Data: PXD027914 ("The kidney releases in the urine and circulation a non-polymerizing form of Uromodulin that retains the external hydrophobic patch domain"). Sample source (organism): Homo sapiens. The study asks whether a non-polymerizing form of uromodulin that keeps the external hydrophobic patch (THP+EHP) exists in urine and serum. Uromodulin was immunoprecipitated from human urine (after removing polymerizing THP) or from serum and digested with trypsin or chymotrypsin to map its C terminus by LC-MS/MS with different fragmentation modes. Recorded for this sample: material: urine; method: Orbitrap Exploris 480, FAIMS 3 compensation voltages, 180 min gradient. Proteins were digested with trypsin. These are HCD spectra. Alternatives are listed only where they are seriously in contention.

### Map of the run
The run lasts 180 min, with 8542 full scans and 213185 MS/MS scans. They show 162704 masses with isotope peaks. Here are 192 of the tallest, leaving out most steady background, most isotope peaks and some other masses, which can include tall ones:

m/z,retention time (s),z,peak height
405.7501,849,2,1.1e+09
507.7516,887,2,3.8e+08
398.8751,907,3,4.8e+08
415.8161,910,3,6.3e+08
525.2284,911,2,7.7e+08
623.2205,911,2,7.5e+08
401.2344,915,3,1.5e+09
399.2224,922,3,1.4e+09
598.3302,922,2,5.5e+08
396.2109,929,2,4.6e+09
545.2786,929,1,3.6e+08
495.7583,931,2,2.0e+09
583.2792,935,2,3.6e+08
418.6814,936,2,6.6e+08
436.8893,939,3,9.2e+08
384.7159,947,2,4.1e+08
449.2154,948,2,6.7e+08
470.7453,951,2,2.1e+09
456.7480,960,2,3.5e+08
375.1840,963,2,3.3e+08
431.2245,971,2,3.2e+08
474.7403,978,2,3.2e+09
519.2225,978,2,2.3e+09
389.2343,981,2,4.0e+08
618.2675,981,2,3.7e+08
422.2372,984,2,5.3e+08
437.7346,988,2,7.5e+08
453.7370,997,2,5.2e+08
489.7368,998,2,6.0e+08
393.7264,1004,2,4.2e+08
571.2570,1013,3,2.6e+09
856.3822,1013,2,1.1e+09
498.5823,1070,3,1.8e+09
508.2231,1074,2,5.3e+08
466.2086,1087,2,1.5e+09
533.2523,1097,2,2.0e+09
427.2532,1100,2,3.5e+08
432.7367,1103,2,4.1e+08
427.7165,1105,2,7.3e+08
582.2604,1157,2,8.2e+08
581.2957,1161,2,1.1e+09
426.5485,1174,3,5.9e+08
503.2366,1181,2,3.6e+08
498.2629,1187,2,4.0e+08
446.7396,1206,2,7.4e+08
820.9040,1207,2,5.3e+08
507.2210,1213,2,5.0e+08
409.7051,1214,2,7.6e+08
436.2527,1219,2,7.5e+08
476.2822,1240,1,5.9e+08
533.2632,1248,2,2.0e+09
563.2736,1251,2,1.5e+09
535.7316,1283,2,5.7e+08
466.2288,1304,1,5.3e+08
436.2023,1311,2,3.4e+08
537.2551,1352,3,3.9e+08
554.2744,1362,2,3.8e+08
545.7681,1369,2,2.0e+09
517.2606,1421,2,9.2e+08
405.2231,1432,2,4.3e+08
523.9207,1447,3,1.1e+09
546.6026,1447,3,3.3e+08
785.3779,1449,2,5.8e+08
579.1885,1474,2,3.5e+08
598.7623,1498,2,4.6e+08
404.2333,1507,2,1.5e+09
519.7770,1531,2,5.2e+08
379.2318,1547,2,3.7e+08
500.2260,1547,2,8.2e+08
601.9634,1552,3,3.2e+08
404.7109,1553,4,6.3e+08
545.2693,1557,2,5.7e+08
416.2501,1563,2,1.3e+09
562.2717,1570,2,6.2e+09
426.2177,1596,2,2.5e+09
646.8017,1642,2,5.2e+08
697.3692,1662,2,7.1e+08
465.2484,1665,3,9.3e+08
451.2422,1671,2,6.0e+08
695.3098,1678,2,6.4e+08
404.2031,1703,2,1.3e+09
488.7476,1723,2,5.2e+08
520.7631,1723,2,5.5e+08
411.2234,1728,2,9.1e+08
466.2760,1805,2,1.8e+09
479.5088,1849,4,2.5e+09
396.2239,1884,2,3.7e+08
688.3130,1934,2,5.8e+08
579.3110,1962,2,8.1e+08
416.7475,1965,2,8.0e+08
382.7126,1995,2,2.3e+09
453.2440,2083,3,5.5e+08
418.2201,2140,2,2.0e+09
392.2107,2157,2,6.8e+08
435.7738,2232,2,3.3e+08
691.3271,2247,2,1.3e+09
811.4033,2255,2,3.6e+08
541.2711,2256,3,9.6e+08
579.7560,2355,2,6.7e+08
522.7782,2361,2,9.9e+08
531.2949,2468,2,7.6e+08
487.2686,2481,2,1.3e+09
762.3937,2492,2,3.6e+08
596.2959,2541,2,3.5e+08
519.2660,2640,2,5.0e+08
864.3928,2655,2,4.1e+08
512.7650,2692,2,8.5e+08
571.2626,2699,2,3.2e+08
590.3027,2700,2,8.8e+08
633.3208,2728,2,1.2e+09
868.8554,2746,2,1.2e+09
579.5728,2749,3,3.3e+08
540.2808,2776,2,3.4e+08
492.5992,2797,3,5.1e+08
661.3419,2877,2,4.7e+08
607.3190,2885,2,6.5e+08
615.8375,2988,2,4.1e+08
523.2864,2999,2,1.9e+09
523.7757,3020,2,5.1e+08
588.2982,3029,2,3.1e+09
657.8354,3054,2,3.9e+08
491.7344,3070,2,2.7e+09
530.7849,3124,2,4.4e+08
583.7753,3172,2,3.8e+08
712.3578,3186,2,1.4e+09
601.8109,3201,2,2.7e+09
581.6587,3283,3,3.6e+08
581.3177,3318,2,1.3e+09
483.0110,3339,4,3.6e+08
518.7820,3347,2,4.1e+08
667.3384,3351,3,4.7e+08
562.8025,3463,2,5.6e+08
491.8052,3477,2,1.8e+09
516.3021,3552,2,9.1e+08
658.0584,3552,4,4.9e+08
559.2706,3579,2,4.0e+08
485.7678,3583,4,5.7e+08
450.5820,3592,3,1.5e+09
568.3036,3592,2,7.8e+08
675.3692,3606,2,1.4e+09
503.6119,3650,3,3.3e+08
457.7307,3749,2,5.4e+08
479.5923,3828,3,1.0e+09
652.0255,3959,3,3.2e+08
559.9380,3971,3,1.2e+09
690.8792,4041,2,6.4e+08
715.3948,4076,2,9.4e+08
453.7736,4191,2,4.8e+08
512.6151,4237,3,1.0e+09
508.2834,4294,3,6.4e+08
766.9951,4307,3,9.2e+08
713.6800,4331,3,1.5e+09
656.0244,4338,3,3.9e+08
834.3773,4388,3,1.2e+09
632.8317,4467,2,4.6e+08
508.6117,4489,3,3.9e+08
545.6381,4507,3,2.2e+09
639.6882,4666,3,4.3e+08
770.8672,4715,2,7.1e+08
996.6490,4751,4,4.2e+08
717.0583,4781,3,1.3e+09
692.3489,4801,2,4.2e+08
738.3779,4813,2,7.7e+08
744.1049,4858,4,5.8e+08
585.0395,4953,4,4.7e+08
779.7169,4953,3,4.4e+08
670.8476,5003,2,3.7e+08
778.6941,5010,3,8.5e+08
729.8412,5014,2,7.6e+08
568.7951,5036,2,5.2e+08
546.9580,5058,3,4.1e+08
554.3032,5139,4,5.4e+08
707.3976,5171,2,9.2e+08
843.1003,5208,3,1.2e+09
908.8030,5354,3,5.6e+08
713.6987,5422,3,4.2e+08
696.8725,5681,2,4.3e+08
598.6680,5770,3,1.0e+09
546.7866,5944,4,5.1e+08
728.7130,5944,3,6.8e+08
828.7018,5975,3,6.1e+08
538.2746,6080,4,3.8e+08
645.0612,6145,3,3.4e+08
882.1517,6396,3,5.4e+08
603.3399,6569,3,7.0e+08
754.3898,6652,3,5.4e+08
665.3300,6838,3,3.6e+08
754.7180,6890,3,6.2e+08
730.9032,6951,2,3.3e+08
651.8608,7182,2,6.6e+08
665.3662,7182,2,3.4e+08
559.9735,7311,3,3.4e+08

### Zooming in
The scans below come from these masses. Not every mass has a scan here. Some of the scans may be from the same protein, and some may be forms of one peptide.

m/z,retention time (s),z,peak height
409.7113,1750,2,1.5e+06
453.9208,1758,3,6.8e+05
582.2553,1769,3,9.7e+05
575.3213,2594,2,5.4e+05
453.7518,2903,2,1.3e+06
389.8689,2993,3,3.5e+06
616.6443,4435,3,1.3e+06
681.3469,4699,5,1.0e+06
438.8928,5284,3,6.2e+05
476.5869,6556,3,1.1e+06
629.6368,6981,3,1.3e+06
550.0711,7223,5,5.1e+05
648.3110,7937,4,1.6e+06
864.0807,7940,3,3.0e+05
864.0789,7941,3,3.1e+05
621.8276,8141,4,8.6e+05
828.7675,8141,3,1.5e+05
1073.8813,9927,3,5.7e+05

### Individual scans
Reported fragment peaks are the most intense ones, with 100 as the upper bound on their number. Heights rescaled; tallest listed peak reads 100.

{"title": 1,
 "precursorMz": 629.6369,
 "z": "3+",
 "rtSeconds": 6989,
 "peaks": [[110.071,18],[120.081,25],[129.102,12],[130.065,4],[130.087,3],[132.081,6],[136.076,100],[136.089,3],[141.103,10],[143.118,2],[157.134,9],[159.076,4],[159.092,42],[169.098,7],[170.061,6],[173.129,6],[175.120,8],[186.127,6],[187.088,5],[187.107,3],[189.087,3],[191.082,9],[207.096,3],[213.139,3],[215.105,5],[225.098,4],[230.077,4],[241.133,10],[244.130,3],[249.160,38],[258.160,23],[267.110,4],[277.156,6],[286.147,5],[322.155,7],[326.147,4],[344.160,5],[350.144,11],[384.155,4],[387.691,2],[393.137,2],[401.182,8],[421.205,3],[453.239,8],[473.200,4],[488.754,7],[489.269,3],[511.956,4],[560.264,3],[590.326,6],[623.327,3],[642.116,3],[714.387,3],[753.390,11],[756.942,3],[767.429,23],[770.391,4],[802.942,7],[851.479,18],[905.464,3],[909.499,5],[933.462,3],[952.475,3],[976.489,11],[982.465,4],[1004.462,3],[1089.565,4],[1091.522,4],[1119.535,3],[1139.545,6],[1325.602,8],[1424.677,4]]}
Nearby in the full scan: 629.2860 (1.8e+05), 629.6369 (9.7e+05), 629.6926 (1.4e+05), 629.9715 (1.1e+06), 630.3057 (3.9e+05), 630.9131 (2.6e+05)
Assigned peaks: 207.096 is y2 +ST | 344.160 is y3 +H | 473.200 is y4 +E | 714.387 is y6 +KI | 976.489 is y8 +FD | 1139.545 is y9 +Y | 1325.602 is y11 +DA | 1424.677 is y12 +V | 277.156 is b2 +LY | 189.087 is y2-H2O | 326.147 is y3-H2O | 249.160 is a2 | 187.107 is internal VD-CO | 215.105 is internal VD | 225.098 is internal HS | 244.130 is internal DK | 267.110 is internal EH | 401.182 is internal WVD | 110.071 is imm. H | 120.081 is imm. F | 136.076 is imm. Y | 159.092 is imm. W
Likeliest peptide: LYWVDAYFDKIEHST [95%]

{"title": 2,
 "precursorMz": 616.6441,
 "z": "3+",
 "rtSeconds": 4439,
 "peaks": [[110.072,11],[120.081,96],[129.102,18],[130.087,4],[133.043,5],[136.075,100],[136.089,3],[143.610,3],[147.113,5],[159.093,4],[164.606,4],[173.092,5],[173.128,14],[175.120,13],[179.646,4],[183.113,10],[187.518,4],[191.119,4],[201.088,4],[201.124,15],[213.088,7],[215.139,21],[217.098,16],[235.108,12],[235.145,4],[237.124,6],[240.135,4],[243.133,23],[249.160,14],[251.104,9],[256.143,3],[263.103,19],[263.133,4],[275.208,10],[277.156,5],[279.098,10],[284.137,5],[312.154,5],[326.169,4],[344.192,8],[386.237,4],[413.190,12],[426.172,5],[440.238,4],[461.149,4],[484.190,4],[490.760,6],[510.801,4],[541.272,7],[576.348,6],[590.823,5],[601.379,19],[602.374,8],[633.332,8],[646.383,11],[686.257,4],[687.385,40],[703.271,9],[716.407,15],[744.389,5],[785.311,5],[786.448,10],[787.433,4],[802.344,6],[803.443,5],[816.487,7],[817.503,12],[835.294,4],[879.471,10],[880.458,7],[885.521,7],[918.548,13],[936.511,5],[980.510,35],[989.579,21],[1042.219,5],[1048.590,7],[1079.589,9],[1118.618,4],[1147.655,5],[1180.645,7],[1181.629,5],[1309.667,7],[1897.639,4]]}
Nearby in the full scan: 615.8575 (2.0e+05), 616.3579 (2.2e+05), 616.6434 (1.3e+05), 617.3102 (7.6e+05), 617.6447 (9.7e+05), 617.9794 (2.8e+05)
Assigned peaks: 147.113 is y1 +K | 601.379 is y5 | 716.407 is y6 +D | 879.471 is y7 +Y | 440.238 is y7++ | 980.510 is y8 +T | 490.760 is y8++ | 1079.589 is y9 +V | 1180.645 is y10 +T | 590.823 is y10++ | 1309.667 is y11 +E | 263.103 is b2 +FD | 426.172 is b3 +Y | 129.102 is y1-H2O | 130.087 is y1-NH3 | 235.108 is a2 | 120.081 is imm. F | 136.075 is imm. Y
Likeliest peptide: FDYIETVTYDGIQRK [99%]

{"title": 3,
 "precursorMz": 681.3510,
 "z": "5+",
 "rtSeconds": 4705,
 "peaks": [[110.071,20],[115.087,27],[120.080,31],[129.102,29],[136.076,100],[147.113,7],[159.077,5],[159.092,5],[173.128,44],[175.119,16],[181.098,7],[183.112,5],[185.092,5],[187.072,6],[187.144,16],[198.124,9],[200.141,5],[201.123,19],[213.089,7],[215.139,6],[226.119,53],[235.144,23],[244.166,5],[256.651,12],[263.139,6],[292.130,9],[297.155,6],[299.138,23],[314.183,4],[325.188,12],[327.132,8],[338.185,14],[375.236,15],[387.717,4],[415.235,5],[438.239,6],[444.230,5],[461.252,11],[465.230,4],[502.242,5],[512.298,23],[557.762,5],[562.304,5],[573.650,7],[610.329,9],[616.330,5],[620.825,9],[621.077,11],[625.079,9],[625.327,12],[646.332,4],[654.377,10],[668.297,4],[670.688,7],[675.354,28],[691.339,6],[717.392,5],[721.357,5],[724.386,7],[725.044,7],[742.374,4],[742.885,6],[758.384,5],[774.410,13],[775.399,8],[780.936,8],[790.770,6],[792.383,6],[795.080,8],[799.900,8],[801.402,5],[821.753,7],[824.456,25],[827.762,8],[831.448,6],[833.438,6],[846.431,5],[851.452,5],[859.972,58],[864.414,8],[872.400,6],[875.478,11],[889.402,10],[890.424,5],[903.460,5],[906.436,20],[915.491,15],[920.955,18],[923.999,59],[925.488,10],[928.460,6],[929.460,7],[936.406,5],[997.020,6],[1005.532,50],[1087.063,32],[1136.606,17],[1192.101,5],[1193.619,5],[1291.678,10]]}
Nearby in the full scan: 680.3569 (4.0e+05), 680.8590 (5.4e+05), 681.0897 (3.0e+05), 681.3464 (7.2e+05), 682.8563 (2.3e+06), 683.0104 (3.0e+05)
Assigned peaks: 175.119 is y1 +R | 375.236 is y3 +SL | 512.298 is y4 +H | 256.651 is y4++ | 675.354 is y5 +Y | 338.185 is y5++ | 387.717 is y6++ +V | 875.478 is y7 +T | 438.239 is y7++ | 1291.678 is y11 | 646.332 is y11++ | 724.386 is y12++ +R | 780.936 is y13++ +L | 824.456 is y14++ +S | 859.972 is y15++ +A | 573.650 is y15+++ | 923.999 is y16++ +Q | 616.330 is y16+++ | 1005.532 is y17++ +Y | 670.688 is y17+++ | 1087.063 is y18++ +Y | 725.044 is y18+++ | 1136.606 is y19++ +V | 314.183 is b3 +ANK | 461.252 is b4 +F | 562.304 is b5 +T | 691.339 is b6 +E | 792.383 is b7 +T | 906.436 is b8 +N | 502.242 is b9++ +P | 851.452 is y15-NH3++ | 915.491 is y16-NH3++ | 997.020 is y17-NH3++ | 1192.101 is y20-NH3++ | 297.155 is b3-NH3 | 444.230 is b4-NH3 | 889.402 is b8-NH3 | 557.762 is b10-NH3++ | 159.077 is internal AS | 173.128 is internal SL-CO | 183.112 is internal SL-H2O | 198.124 is internal PQ-CO | 201.123 is internal SL | 226.119 is internal PQ | 235.144 is internal VY-CO | 263.139 is internal VY | 292.130 is internal YQ | 299.138 is internal YY-CO | 325.188 is internal PQV | 327.132 is internal YY | 110.071 is imm. H | 120.080 is imm. F | 136.076 is imm. Y
Likeliest peptide: ANKFTETNPQVYYQASLRPYGVTVYHSLR [99%]

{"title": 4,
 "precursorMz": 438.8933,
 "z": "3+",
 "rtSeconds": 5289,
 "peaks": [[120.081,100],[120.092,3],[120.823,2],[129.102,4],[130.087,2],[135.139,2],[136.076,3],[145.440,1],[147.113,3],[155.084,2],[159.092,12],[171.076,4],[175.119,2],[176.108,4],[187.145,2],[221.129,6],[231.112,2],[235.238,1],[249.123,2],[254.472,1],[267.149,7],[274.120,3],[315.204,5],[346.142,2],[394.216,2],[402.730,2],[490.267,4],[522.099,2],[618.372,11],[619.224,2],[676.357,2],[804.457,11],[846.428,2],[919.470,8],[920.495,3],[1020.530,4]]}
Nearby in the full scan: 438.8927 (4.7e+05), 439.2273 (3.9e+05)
Assigned peaks: 147.113 is y1 +K | 315.204 is y3 +PA | 618.372 is y5 +FR | 804.457 is y6 +W | 402.730 is y6++ | 919.470 is y7 +D | 1020.530 is y8 +T | 129.102 is y1-H2O | 130.087 is y1-NH3 | 394.216 is y6-NH3++ | 267.149 is a2 | 221.129 is internal FT-CO | 231.112 is internal FT-H2O | 249.123 is internal FT | 120.081 is imm. F | 159.092 is imm. W
Likeliest peptide: FFTDWFRPAK [99%]

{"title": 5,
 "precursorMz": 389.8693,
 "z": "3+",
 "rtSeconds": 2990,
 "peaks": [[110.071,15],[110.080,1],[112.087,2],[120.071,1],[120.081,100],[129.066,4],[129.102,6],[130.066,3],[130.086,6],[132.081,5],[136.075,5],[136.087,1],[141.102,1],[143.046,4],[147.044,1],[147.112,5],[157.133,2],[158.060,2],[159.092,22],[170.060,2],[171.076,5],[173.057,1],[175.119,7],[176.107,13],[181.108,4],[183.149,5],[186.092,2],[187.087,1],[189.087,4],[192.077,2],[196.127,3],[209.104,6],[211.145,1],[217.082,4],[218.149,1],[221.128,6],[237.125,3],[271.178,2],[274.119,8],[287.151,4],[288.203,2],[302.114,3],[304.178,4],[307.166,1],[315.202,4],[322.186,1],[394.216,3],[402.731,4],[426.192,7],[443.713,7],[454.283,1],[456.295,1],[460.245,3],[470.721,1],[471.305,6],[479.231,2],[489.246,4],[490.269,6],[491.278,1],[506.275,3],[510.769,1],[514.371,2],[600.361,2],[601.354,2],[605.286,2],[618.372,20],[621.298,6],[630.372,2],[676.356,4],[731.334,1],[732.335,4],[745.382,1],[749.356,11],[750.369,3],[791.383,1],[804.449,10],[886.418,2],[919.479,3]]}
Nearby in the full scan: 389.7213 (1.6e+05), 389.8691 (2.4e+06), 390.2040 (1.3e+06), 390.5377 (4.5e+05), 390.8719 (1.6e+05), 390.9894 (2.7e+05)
Against scan 4, this peptide measures about 147.07 Da lighter. Recurring here: that scan's y1, y3, y5, y6, y6++ and y7.
Assigned peaks: 147.112 is y1 +K | 218.149 is y2 +A | 315.202 is y3 +P | 471.305 is y4 +R | 618.372 is y5 +F | 804.449 is y6 +W | 402.731 is y6++ | 919.479 is y7 +D | 460.245 is y7++ | 307.166 is y7+++ | 510.769 is y8++ +T | 129.102 is y1-H2O | 130.086 is y1-NH3 | 454.283 is y4-NH3 | 601.354 is y5-NH3 | 394.216 is y6-NH3++ | 221.128 is a2 | 189.087 is internal TD-CO | 217.082 is internal TD | 274.119 is internal DW-CO | 302.114 is internal DW | 304.178 is internal FR | 605.286 is internal DWFR | 112.087 is imm. R-NH3 | 120.081 is imm. F | 159.092 is imm. W
Likeliest peptide: FTDWFRPAK [99%]

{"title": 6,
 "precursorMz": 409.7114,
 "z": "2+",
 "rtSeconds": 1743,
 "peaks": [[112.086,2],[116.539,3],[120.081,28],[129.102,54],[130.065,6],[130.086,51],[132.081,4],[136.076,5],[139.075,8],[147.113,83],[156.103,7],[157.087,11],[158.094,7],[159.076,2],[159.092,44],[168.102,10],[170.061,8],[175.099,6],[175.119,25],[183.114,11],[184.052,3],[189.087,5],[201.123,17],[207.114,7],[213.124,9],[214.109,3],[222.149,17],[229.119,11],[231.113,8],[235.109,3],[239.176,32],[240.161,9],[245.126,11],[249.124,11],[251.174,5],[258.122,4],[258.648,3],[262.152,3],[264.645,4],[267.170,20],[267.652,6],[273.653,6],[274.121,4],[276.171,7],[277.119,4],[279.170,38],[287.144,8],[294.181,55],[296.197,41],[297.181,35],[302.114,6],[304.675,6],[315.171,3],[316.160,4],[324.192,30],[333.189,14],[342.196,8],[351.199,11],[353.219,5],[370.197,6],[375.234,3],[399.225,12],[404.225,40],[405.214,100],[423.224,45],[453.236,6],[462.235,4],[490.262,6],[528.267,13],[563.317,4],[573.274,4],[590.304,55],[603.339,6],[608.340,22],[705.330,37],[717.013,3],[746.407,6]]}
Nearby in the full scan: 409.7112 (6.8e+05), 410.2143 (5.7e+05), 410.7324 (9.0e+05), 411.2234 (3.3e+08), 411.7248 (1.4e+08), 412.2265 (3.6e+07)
Assigned peaks: 175.119 is y1 +R | 262.152 is y2 +S | 333.189 is y3 +A | 404.225 is y4 +A | 590.304 is y5 +W | 705.330 is y6 +D | 229.119 is b2 +ID | 158.094 is y1-NH3 | 245.126 is y2-NH3 | 316.160 is y3-NH3 | 573.274 is y5-NH3 | 287.144 is y5-NH3++ | 201.123 is a2 | 112.086 is imm. R-NH3 | 159.092 is imm. W
Likeliest peptide: IDWAASR [99%]

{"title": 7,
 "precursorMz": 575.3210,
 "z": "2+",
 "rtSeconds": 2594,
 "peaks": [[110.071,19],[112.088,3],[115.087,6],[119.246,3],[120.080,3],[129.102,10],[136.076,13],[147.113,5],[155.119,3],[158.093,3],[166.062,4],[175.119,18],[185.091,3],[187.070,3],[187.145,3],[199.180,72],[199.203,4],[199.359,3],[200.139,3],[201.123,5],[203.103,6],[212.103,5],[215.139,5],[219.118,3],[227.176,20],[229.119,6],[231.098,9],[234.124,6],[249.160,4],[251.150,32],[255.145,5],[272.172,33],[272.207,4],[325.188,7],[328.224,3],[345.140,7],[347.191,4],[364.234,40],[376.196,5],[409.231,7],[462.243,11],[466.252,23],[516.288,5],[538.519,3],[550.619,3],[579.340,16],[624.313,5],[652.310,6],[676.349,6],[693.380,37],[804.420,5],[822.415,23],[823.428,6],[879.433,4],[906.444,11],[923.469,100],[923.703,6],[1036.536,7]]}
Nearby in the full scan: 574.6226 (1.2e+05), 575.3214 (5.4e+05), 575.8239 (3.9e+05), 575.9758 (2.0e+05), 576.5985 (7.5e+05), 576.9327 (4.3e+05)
Assigned peaks: 175.119 is y1 +R | 272.172 is y2 +P | 409.231 is y3 +H | 466.252 is y4 +G | 579.340 is y5 +L | 693.380 is y6 +N | 347.191 is y6++ | 822.415 is y7 +E | 923.469 is y8 +T | 462.243 is y8++ | 227.176 is b2 +LI | 328.224 is b3 +T | 158.093 is y1-NH3 | 255.145 is y2-NH3 | 676.349 is y6-NH3 | 804.420 is y7-H2O | 906.444 is y8-NH3 | 199.180 is a2 | 187.145 is internal IT-CO | 203.103 is internal TE-CO | 215.139 is internal IT | 231.098 is internal TE | 345.140 is internal TEN | 110.071 is imm. H | 112.088 is imm. R-NH3
Likeliest peptide: LITENLGHPR [99%]

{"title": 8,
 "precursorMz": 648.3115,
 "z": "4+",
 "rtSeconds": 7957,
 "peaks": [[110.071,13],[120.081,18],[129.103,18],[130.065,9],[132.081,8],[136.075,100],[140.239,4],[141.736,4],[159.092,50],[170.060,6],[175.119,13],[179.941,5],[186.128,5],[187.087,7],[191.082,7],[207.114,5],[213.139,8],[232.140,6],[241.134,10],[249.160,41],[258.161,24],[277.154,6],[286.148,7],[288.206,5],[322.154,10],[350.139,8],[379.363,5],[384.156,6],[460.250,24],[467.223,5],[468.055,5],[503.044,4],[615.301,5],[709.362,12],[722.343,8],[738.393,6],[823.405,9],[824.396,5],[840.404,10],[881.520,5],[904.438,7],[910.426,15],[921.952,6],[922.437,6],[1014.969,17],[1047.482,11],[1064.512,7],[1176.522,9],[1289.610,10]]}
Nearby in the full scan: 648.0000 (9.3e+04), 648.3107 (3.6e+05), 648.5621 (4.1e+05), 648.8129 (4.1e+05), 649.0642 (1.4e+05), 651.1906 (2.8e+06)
Compared with scan 1, this peptide measures about 703.33 Da heavier. Recurring here: scan 1's b2. Moved by the same mass: that scan's y2 to 910.426 (y8 here), y3 to 1047.482 (y9 here), y4 to 1176.522 (y10 here).
Assigned peaks: 175.119 is y1 +R | 460.250 is y4 +GLD | 722.343 is y6 +FD | 823.405 is y7 +T | 910.426 is y8 +S | 1047.482 is y9 +H | 1176.522 is y10 +E | 1289.610 is y11 +I | 709.362 is y12++ +K | 840.404 is y14++ +FD | 1014.969 is y17++ +DAY | 1064.512 is y18++ +V | 277.154 is b2 +LY | 249.160 is a2 | 467.223 is internal IEHS | 110.071 is imm. H | 120.081 is imm. F | 136.075 is imm. Y | 159.092 is imm. W
Likeliest peptide: LYWVDAYFDKIEHSTFDGLDR [99%]

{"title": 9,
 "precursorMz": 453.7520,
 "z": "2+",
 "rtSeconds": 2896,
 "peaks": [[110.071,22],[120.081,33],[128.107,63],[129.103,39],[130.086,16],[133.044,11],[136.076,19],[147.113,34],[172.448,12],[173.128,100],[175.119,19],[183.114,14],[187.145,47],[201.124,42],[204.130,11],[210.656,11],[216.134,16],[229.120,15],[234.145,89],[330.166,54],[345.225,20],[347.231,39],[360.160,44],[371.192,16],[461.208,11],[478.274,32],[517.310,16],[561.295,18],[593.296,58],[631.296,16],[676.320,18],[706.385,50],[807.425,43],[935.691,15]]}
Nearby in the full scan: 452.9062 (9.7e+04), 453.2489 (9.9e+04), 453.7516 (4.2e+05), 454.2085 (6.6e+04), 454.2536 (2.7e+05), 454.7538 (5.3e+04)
Assigned peaks: 147.113 is y1 +K | 234.145 is y2 +S | 347.231 is y3 +I | 478.274 is y4 +M | 593.296 is y5 +D | 706.385 is y6 +L | 807.425 is y7 +T | 201.124 is b2 +VT | 129.103 is y1-H2O | 130.086 is y1-NH3 | 216.134 is y2-H2O | 183.114 is b2-H2O | 173.128 is a2 | 229.120 is internal LD | 330.166 is internal TLD | 360.160 is internal LDM | 461.208 is internal TLDM
Likeliest peptide: VTLDMISK [99%]

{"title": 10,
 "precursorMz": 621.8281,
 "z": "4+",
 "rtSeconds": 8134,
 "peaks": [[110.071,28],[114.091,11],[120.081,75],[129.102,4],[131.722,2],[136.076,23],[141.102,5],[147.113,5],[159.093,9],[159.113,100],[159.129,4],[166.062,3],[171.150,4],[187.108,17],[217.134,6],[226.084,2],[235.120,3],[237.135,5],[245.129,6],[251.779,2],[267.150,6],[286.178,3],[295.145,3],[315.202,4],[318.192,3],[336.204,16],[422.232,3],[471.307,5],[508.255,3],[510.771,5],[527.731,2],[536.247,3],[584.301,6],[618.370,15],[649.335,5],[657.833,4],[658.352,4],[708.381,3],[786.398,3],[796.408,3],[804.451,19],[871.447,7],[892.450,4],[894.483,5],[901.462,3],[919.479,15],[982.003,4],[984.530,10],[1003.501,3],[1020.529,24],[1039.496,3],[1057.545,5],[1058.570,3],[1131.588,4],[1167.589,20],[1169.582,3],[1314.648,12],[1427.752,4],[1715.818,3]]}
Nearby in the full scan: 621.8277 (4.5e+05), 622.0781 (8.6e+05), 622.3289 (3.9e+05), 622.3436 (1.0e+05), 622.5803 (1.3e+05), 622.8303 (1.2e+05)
Against scan 4, this peptide measures about 1169.63 Da heavier. The peaks in common include scan 4's y1, y3, y5, y6, y7 and y8.
Assigned peaks: 147.113 is y1 +K | 315.202 is y3 +PA | 471.307 is y4 +R | 618.370 is y5 +F | 804.451 is y6 +W | 919.479 is y7 +D | 1020.529 is y8 +T | 510.771 is y8++ | 1167.589 is y9 +F | 584.301 is y9++ | 1314.648 is y10 +F | 657.833 is y10++ | 1427.752 is y11 +L | 982.003 is y16++ | 187.108 is b2 +SV | 286.178 is b3 +V | 894.483 is b9 | 1057.545 is b10 +Y | 1169.582 is b20++ | 129.102 is y1-H2O | 901.462 is y7-H2O | 1003.501 is y8-NH3 | 159.113 is a2 | 217.134 is internal PF-CO | 235.120 is internal HP | 237.135 is internal VH | 245.129 is internal PF | 267.150 is internal FF-CO | 295.145 is internal FF | 336.204 is internal VVH | 536.247 is internal PFAGY | 649.335 is internal PFAGYL | 110.071 is imm. H | 120.081 is imm. F | 136.076 is imm. Y | 159.093 is imm. W
Likeliest peptide: SVVVHPFAGYLFFTDWFRPAK [99%]

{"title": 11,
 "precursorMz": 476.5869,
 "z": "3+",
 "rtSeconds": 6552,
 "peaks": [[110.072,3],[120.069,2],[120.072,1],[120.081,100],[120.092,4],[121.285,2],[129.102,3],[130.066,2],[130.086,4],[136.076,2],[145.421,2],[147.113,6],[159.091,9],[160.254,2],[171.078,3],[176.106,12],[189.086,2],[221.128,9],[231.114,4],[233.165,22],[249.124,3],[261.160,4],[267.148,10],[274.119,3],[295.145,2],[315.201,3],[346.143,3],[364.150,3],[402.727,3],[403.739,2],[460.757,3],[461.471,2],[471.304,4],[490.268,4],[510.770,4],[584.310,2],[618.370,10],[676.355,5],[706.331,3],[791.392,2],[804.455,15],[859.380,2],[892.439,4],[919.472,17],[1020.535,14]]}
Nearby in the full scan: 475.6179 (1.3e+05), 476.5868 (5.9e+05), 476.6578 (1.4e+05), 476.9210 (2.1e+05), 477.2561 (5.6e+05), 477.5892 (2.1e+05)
Compared with scan 4, this peptide measures about 113.08 Da heavier. Shared peaks include that scan's y1, y3, y5, y6, y6++, y7 and y8.
Assigned peaks: 147.113 is y1 +K | 315.201 is y3 +PA | 471.304 is y4 +R | 618.370 is y5 +F | 804.455 is y6 +W | 402.727 is y6++ | 919.472 is y7 +D | 1020.535 is y8 +T | 510.770 is y8++ | 584.310 is y9++ +F | 261.160 is b2 +LF | 129.102 is y1-H2O | 130.086 is y1-NH3 | 233.165 is a2 | 221.128 is internal FT-CO | 231.114 is internal FT-H2O | 249.124 is internal FT | 267.148 is internal FF-CO | 295.145 is internal FF | 346.143 is internal FTD-H2O | 364.150 is internal FTD | 120.081 is imm. F | 159.091 is imm. W
Likeliest peptide: LFFTDWFRPAK [99%]

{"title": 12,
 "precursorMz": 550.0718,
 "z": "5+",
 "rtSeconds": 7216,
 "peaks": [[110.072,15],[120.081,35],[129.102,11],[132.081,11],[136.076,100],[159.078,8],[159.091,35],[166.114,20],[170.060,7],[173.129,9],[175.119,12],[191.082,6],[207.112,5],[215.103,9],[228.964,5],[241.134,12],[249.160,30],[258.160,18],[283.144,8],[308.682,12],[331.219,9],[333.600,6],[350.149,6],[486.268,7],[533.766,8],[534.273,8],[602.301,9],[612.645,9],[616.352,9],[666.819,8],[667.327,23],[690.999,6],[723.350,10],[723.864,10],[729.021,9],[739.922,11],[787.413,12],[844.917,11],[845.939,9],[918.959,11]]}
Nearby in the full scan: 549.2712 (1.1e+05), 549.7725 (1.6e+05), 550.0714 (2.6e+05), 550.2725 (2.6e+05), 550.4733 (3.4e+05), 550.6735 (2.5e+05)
Against scan 8, the neutral mass is about 156.11 Da heavier. Recurring here: that scan's y1. Moved by the same mass, divided by the ion's charge: that scan's y4 to 616.352 (y5 here), y12++ to 787.413 (y13++ here).
Assigned peaks: 175.119 is y1 +R | 331.219 is y2 +R | 166.114 is y2++ | 616.352 is y5 +GLD | 308.682 is y5++ | 533.766 is y9++ | 602.301 is y10++ +H | 666.819 is y11++ +E | 723.350 is y12++ +I | 787.413 is y13++ +K | 844.917 is y14++ +D | 612.645 is y15+++ +F | 729.021 is y18+++ +DAY | 249.160 is a2 | 215.103 is internal VD | 350.149 is internal YW | 110.072 is imm. H | 120.081 is imm. F | 136.076 is imm. Y | 159.091 is imm. W
Likeliest peptide: LYWVDAYFDKIEHSTFDGLDRR [99%]

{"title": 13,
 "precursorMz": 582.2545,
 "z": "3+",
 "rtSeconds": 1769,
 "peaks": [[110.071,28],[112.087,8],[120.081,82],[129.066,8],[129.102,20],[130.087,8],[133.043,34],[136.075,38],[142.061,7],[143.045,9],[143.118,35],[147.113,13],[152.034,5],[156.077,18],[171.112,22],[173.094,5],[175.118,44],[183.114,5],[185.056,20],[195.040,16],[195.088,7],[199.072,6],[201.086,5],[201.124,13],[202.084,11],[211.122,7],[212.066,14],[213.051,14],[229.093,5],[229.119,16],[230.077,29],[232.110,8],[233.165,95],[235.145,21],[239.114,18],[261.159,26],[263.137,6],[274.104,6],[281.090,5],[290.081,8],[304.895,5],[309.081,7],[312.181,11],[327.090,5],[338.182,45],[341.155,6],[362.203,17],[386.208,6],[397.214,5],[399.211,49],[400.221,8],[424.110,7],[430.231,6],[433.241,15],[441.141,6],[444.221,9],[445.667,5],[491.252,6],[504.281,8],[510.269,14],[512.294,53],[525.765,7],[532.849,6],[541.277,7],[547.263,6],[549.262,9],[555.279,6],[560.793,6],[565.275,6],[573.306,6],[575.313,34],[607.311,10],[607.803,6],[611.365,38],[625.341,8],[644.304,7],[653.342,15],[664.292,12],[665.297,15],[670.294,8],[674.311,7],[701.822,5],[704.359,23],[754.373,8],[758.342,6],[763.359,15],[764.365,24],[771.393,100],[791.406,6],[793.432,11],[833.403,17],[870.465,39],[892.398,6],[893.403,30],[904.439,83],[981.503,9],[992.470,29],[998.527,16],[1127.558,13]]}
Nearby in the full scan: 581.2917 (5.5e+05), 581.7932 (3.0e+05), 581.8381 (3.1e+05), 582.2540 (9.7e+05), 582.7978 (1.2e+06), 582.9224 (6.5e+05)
Assigned peaks: 175.118 is y1 +R | 312.181 is y2 +H | 399.211 is y3 +S | 512.294 is y4 +L | 611.365 is y5 +V | 771.393 is y6 +C(+57.02) | 386.208 is y6++ | 870.465 is y7 +V | 998.527 is y8 +Q | 1127.558 is y9 +E | 644.304 is y10++ +C(+57.02) | 758.342 is y13++ +NGG | 230.077 is b2 +DN | 754.373 is y6-NH3 | 981.503 is y8-NH3 | 491.252 is y8-NH3++ | 555.279 is y9-H2O++ | 664.292 is y11-NH3++ | 212.066 is b2-H2O | 213.051 is b2-NH3 | 327.090 is b3-NH3 | 441.141 is b5-NH3 | 202.084 is a2 | 229.093 is internal NGG | 338.182 is internal LSH | 110.071 is imm. H | 112.087 is imm. R-NH3 | 133.043 is imm. C(cam)
Likeliest peptide: DNNGGC(+57.02)EQVC(+57.02)VLSHR [99%]

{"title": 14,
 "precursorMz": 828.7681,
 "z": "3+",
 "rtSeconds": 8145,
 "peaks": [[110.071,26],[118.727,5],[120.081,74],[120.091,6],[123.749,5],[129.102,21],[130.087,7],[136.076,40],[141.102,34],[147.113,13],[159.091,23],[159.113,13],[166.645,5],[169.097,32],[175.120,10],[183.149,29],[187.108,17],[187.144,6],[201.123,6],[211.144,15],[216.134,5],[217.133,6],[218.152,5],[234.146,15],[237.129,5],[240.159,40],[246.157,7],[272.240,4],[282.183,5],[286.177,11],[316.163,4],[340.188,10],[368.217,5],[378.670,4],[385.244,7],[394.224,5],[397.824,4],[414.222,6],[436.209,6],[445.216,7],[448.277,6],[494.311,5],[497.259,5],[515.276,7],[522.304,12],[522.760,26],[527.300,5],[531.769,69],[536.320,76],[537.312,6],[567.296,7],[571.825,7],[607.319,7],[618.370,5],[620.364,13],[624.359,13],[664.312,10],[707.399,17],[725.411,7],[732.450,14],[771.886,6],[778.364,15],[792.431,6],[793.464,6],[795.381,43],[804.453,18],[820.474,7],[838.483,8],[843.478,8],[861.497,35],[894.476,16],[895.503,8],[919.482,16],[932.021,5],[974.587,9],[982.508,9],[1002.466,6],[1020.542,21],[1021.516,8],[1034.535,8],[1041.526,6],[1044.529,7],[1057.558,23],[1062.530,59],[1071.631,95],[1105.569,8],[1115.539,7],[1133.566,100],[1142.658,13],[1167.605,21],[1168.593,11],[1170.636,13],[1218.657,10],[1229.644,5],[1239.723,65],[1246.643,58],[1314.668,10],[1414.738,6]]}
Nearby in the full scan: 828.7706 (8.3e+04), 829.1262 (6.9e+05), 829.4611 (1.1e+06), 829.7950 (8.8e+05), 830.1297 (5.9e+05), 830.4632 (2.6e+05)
Same neutral mass as scan 10, in a different charge state and at about the same time. The peaks in common include scan 10's b10, y1, y5, y6, y7, y8, y9 and y10.
Assigned peaks: 147.113 is y1 +K | 218.152 is y2 +A | 618.370 is y5 +FRP | 804.453 is y6 +W | 919.482 is y7 +D | 1020.542 is y8 +T | 1167.605 is y9 +F | 1314.668 is y10 +F | 187.108 is b2 +SV | 286.177 is b3 +V | 385.244 is b4 +V | 522.304 is b5 +H | 894.476 is b9 | 1057.558 is b10 +Y | 1170.636 is b11 +L | 129.102 is y1-H2O | 130.087 is y1-NH3 | 201.123 is y2-NH3 | 1041.526 is y17-H2O++ | 169.097 is b2-H2O | 159.113 is a2 | 494.311 is a5 | 110.071 is imm. H | 120.081 is imm. F | 136.076 is imm. Y | 159.091 is imm. W
Likeliest peptide: SVVVHPFAGYLFFTDWFRPAK [99%]

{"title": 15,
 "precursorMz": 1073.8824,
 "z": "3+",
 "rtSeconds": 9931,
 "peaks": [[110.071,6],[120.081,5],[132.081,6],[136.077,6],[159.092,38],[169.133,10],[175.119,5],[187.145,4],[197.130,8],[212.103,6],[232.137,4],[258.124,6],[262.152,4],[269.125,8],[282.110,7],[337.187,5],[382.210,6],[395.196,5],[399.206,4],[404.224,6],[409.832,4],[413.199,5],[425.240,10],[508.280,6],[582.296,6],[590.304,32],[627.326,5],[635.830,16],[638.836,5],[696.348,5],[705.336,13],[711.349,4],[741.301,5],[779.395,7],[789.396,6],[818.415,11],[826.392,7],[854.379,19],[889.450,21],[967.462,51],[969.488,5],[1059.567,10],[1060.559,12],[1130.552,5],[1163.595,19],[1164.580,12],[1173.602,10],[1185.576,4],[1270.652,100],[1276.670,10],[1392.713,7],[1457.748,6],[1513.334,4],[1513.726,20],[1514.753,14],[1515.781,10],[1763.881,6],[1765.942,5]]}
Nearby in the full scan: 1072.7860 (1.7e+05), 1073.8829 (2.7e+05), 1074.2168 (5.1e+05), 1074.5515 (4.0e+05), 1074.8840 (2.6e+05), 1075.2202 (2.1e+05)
Relative to scan 6, this peptide measures about 2401.22 Da heavier. Recurring here: that scan's y1, y2, y4, y5 and y6.
Assigned peaks: 175.119 is y1 +R | 262.152 is y2 +S | 404.224 is y4 +AA | 590.304 is y5 +W | 705.336 is y6 +D | 818.415 is y7 +I | 889.450 is y8 +A | 1059.567 is y10 +GL | 1173.602 is y11 +N | 1270.652 is y12 +P | 635.830 is y12++ | 258.124 is b2 +AW | 741.301 is b7 | 854.379 is b8 +L | 967.462 is b9 +L | 1163.595 is b11 +PV | 582.296 is b11++ | 1276.670 is b12 +I | 638.836 is b12++ | 696.348 is b13++ +N(+0.98) | 1763.881 is b17 | 627.326 is y12-NH3++ | 1514.753 is b29-NH3++ | 169.133 is internal PV-CO | 197.130 is internal PV | 212.103 is internal PN | 269.125 is internal PNG | 382.210 is internal PNGL | 425.240 is internal PVIN(+0.98) | 110.071 is imm. H | 159.092 is imm. W
Likeliest peptide: AWSDGSHLLPVIN(+0.98)TTLGWPNGLAIDWAASR [65%]; or AWSDGSHLLPVINTTLGWPNGLAIDWAASR at M+1 [25%]
A deamidated peptide is hard to tell from a heavier isotope of the unmodified one.

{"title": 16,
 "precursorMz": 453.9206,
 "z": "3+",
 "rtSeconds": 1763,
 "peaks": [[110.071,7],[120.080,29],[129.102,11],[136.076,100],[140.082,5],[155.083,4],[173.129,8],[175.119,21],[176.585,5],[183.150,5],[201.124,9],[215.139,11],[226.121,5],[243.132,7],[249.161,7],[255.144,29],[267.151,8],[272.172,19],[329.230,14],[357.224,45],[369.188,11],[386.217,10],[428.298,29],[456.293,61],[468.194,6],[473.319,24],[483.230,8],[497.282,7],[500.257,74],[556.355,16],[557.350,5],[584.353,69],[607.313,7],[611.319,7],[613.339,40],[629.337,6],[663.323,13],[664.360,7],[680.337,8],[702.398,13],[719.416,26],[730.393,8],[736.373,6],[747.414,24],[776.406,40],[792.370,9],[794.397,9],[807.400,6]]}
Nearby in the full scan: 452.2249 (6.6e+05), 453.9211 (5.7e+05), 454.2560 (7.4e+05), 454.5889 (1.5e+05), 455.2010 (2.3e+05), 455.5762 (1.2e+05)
Assigned peaks: 175.119 is y1 +R | 272.172 is y2 +P | 386.217 is y3 +N | 500.257 is y4 +N | 613.339 is y5 +L | 776.406 is y6 +Y | 357.224 is b3 +RTV | 456.293 is b4 +V | 584.353 is b5 +Q | 747.414 is b6 +Y | 255.144 is y2-NH3 | 369.188 is y3-NH3 | 483.230 is y4-NH3 | 730.393 is b6-NH3 | 329.230 is a3 | 428.298 is a4 | 556.355 is a5 | 719.416 is a6 | 173.129 is internal TV-CO | 201.124 is internal TV | 136.076 is imm. Y
Likeliest peptide: RTVVQYLNNPR [99%]

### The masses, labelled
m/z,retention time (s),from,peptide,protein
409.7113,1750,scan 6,IDWAASR,LRP2
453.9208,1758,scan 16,RTVVQYLNNPR,LRP2
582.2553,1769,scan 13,DNNGGC(+57.02)EQVC(+57.02)VLSHR,LRP2
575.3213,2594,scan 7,LITENLGHPR,LRP2
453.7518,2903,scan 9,VTLDMISK,LRP2
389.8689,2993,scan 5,FTDWFRPAK,LRP2
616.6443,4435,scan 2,FDYIETVTYDGIQRK,LRP2
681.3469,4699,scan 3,ANKFTETNPQVYYQASLRPYGVTVYHSLR,LRP2
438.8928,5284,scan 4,FFTDWFRPAK,LRP2
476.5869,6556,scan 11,LFFTDWFRPAK,LRP2
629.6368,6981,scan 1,LYWVDAYFDKIEHST,LRP2
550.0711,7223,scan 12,LYWVDAYFDKIEHSTFDGLDRR,LRP2
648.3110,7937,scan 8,LYWVDAYFDKIEHSTFDGLDR,LRP2
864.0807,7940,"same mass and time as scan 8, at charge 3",LYWVDAYFDKIEHSTFDGLDR,LRP2
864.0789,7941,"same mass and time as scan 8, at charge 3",LYWVDAYFDKIEHSTFDGLDR,LRP2
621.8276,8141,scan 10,SVVVHPFAGYLFFTDWFRPAK,LRP2
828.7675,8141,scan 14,SVVVHPFAGYLFFTDWFRPAK,LRP2
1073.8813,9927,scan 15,AWSDGSHLLPVIN(+0.98)TTLGWPNGLAIDWAASR (uncertain),LRP2

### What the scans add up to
- Scans 1, 2, 3, 4, 5, 6, 7, 8, 9, 10, 11, 12, 13, 14, 15 and 16: 15 peptides of Low-density lipoprotein receptor-related protein 2 (LRP2, P98164). These scans cover residues 504-513, 562-569, 578-592, 627-655, 665-679, 819-850 and 854-905 of its 4655 residues.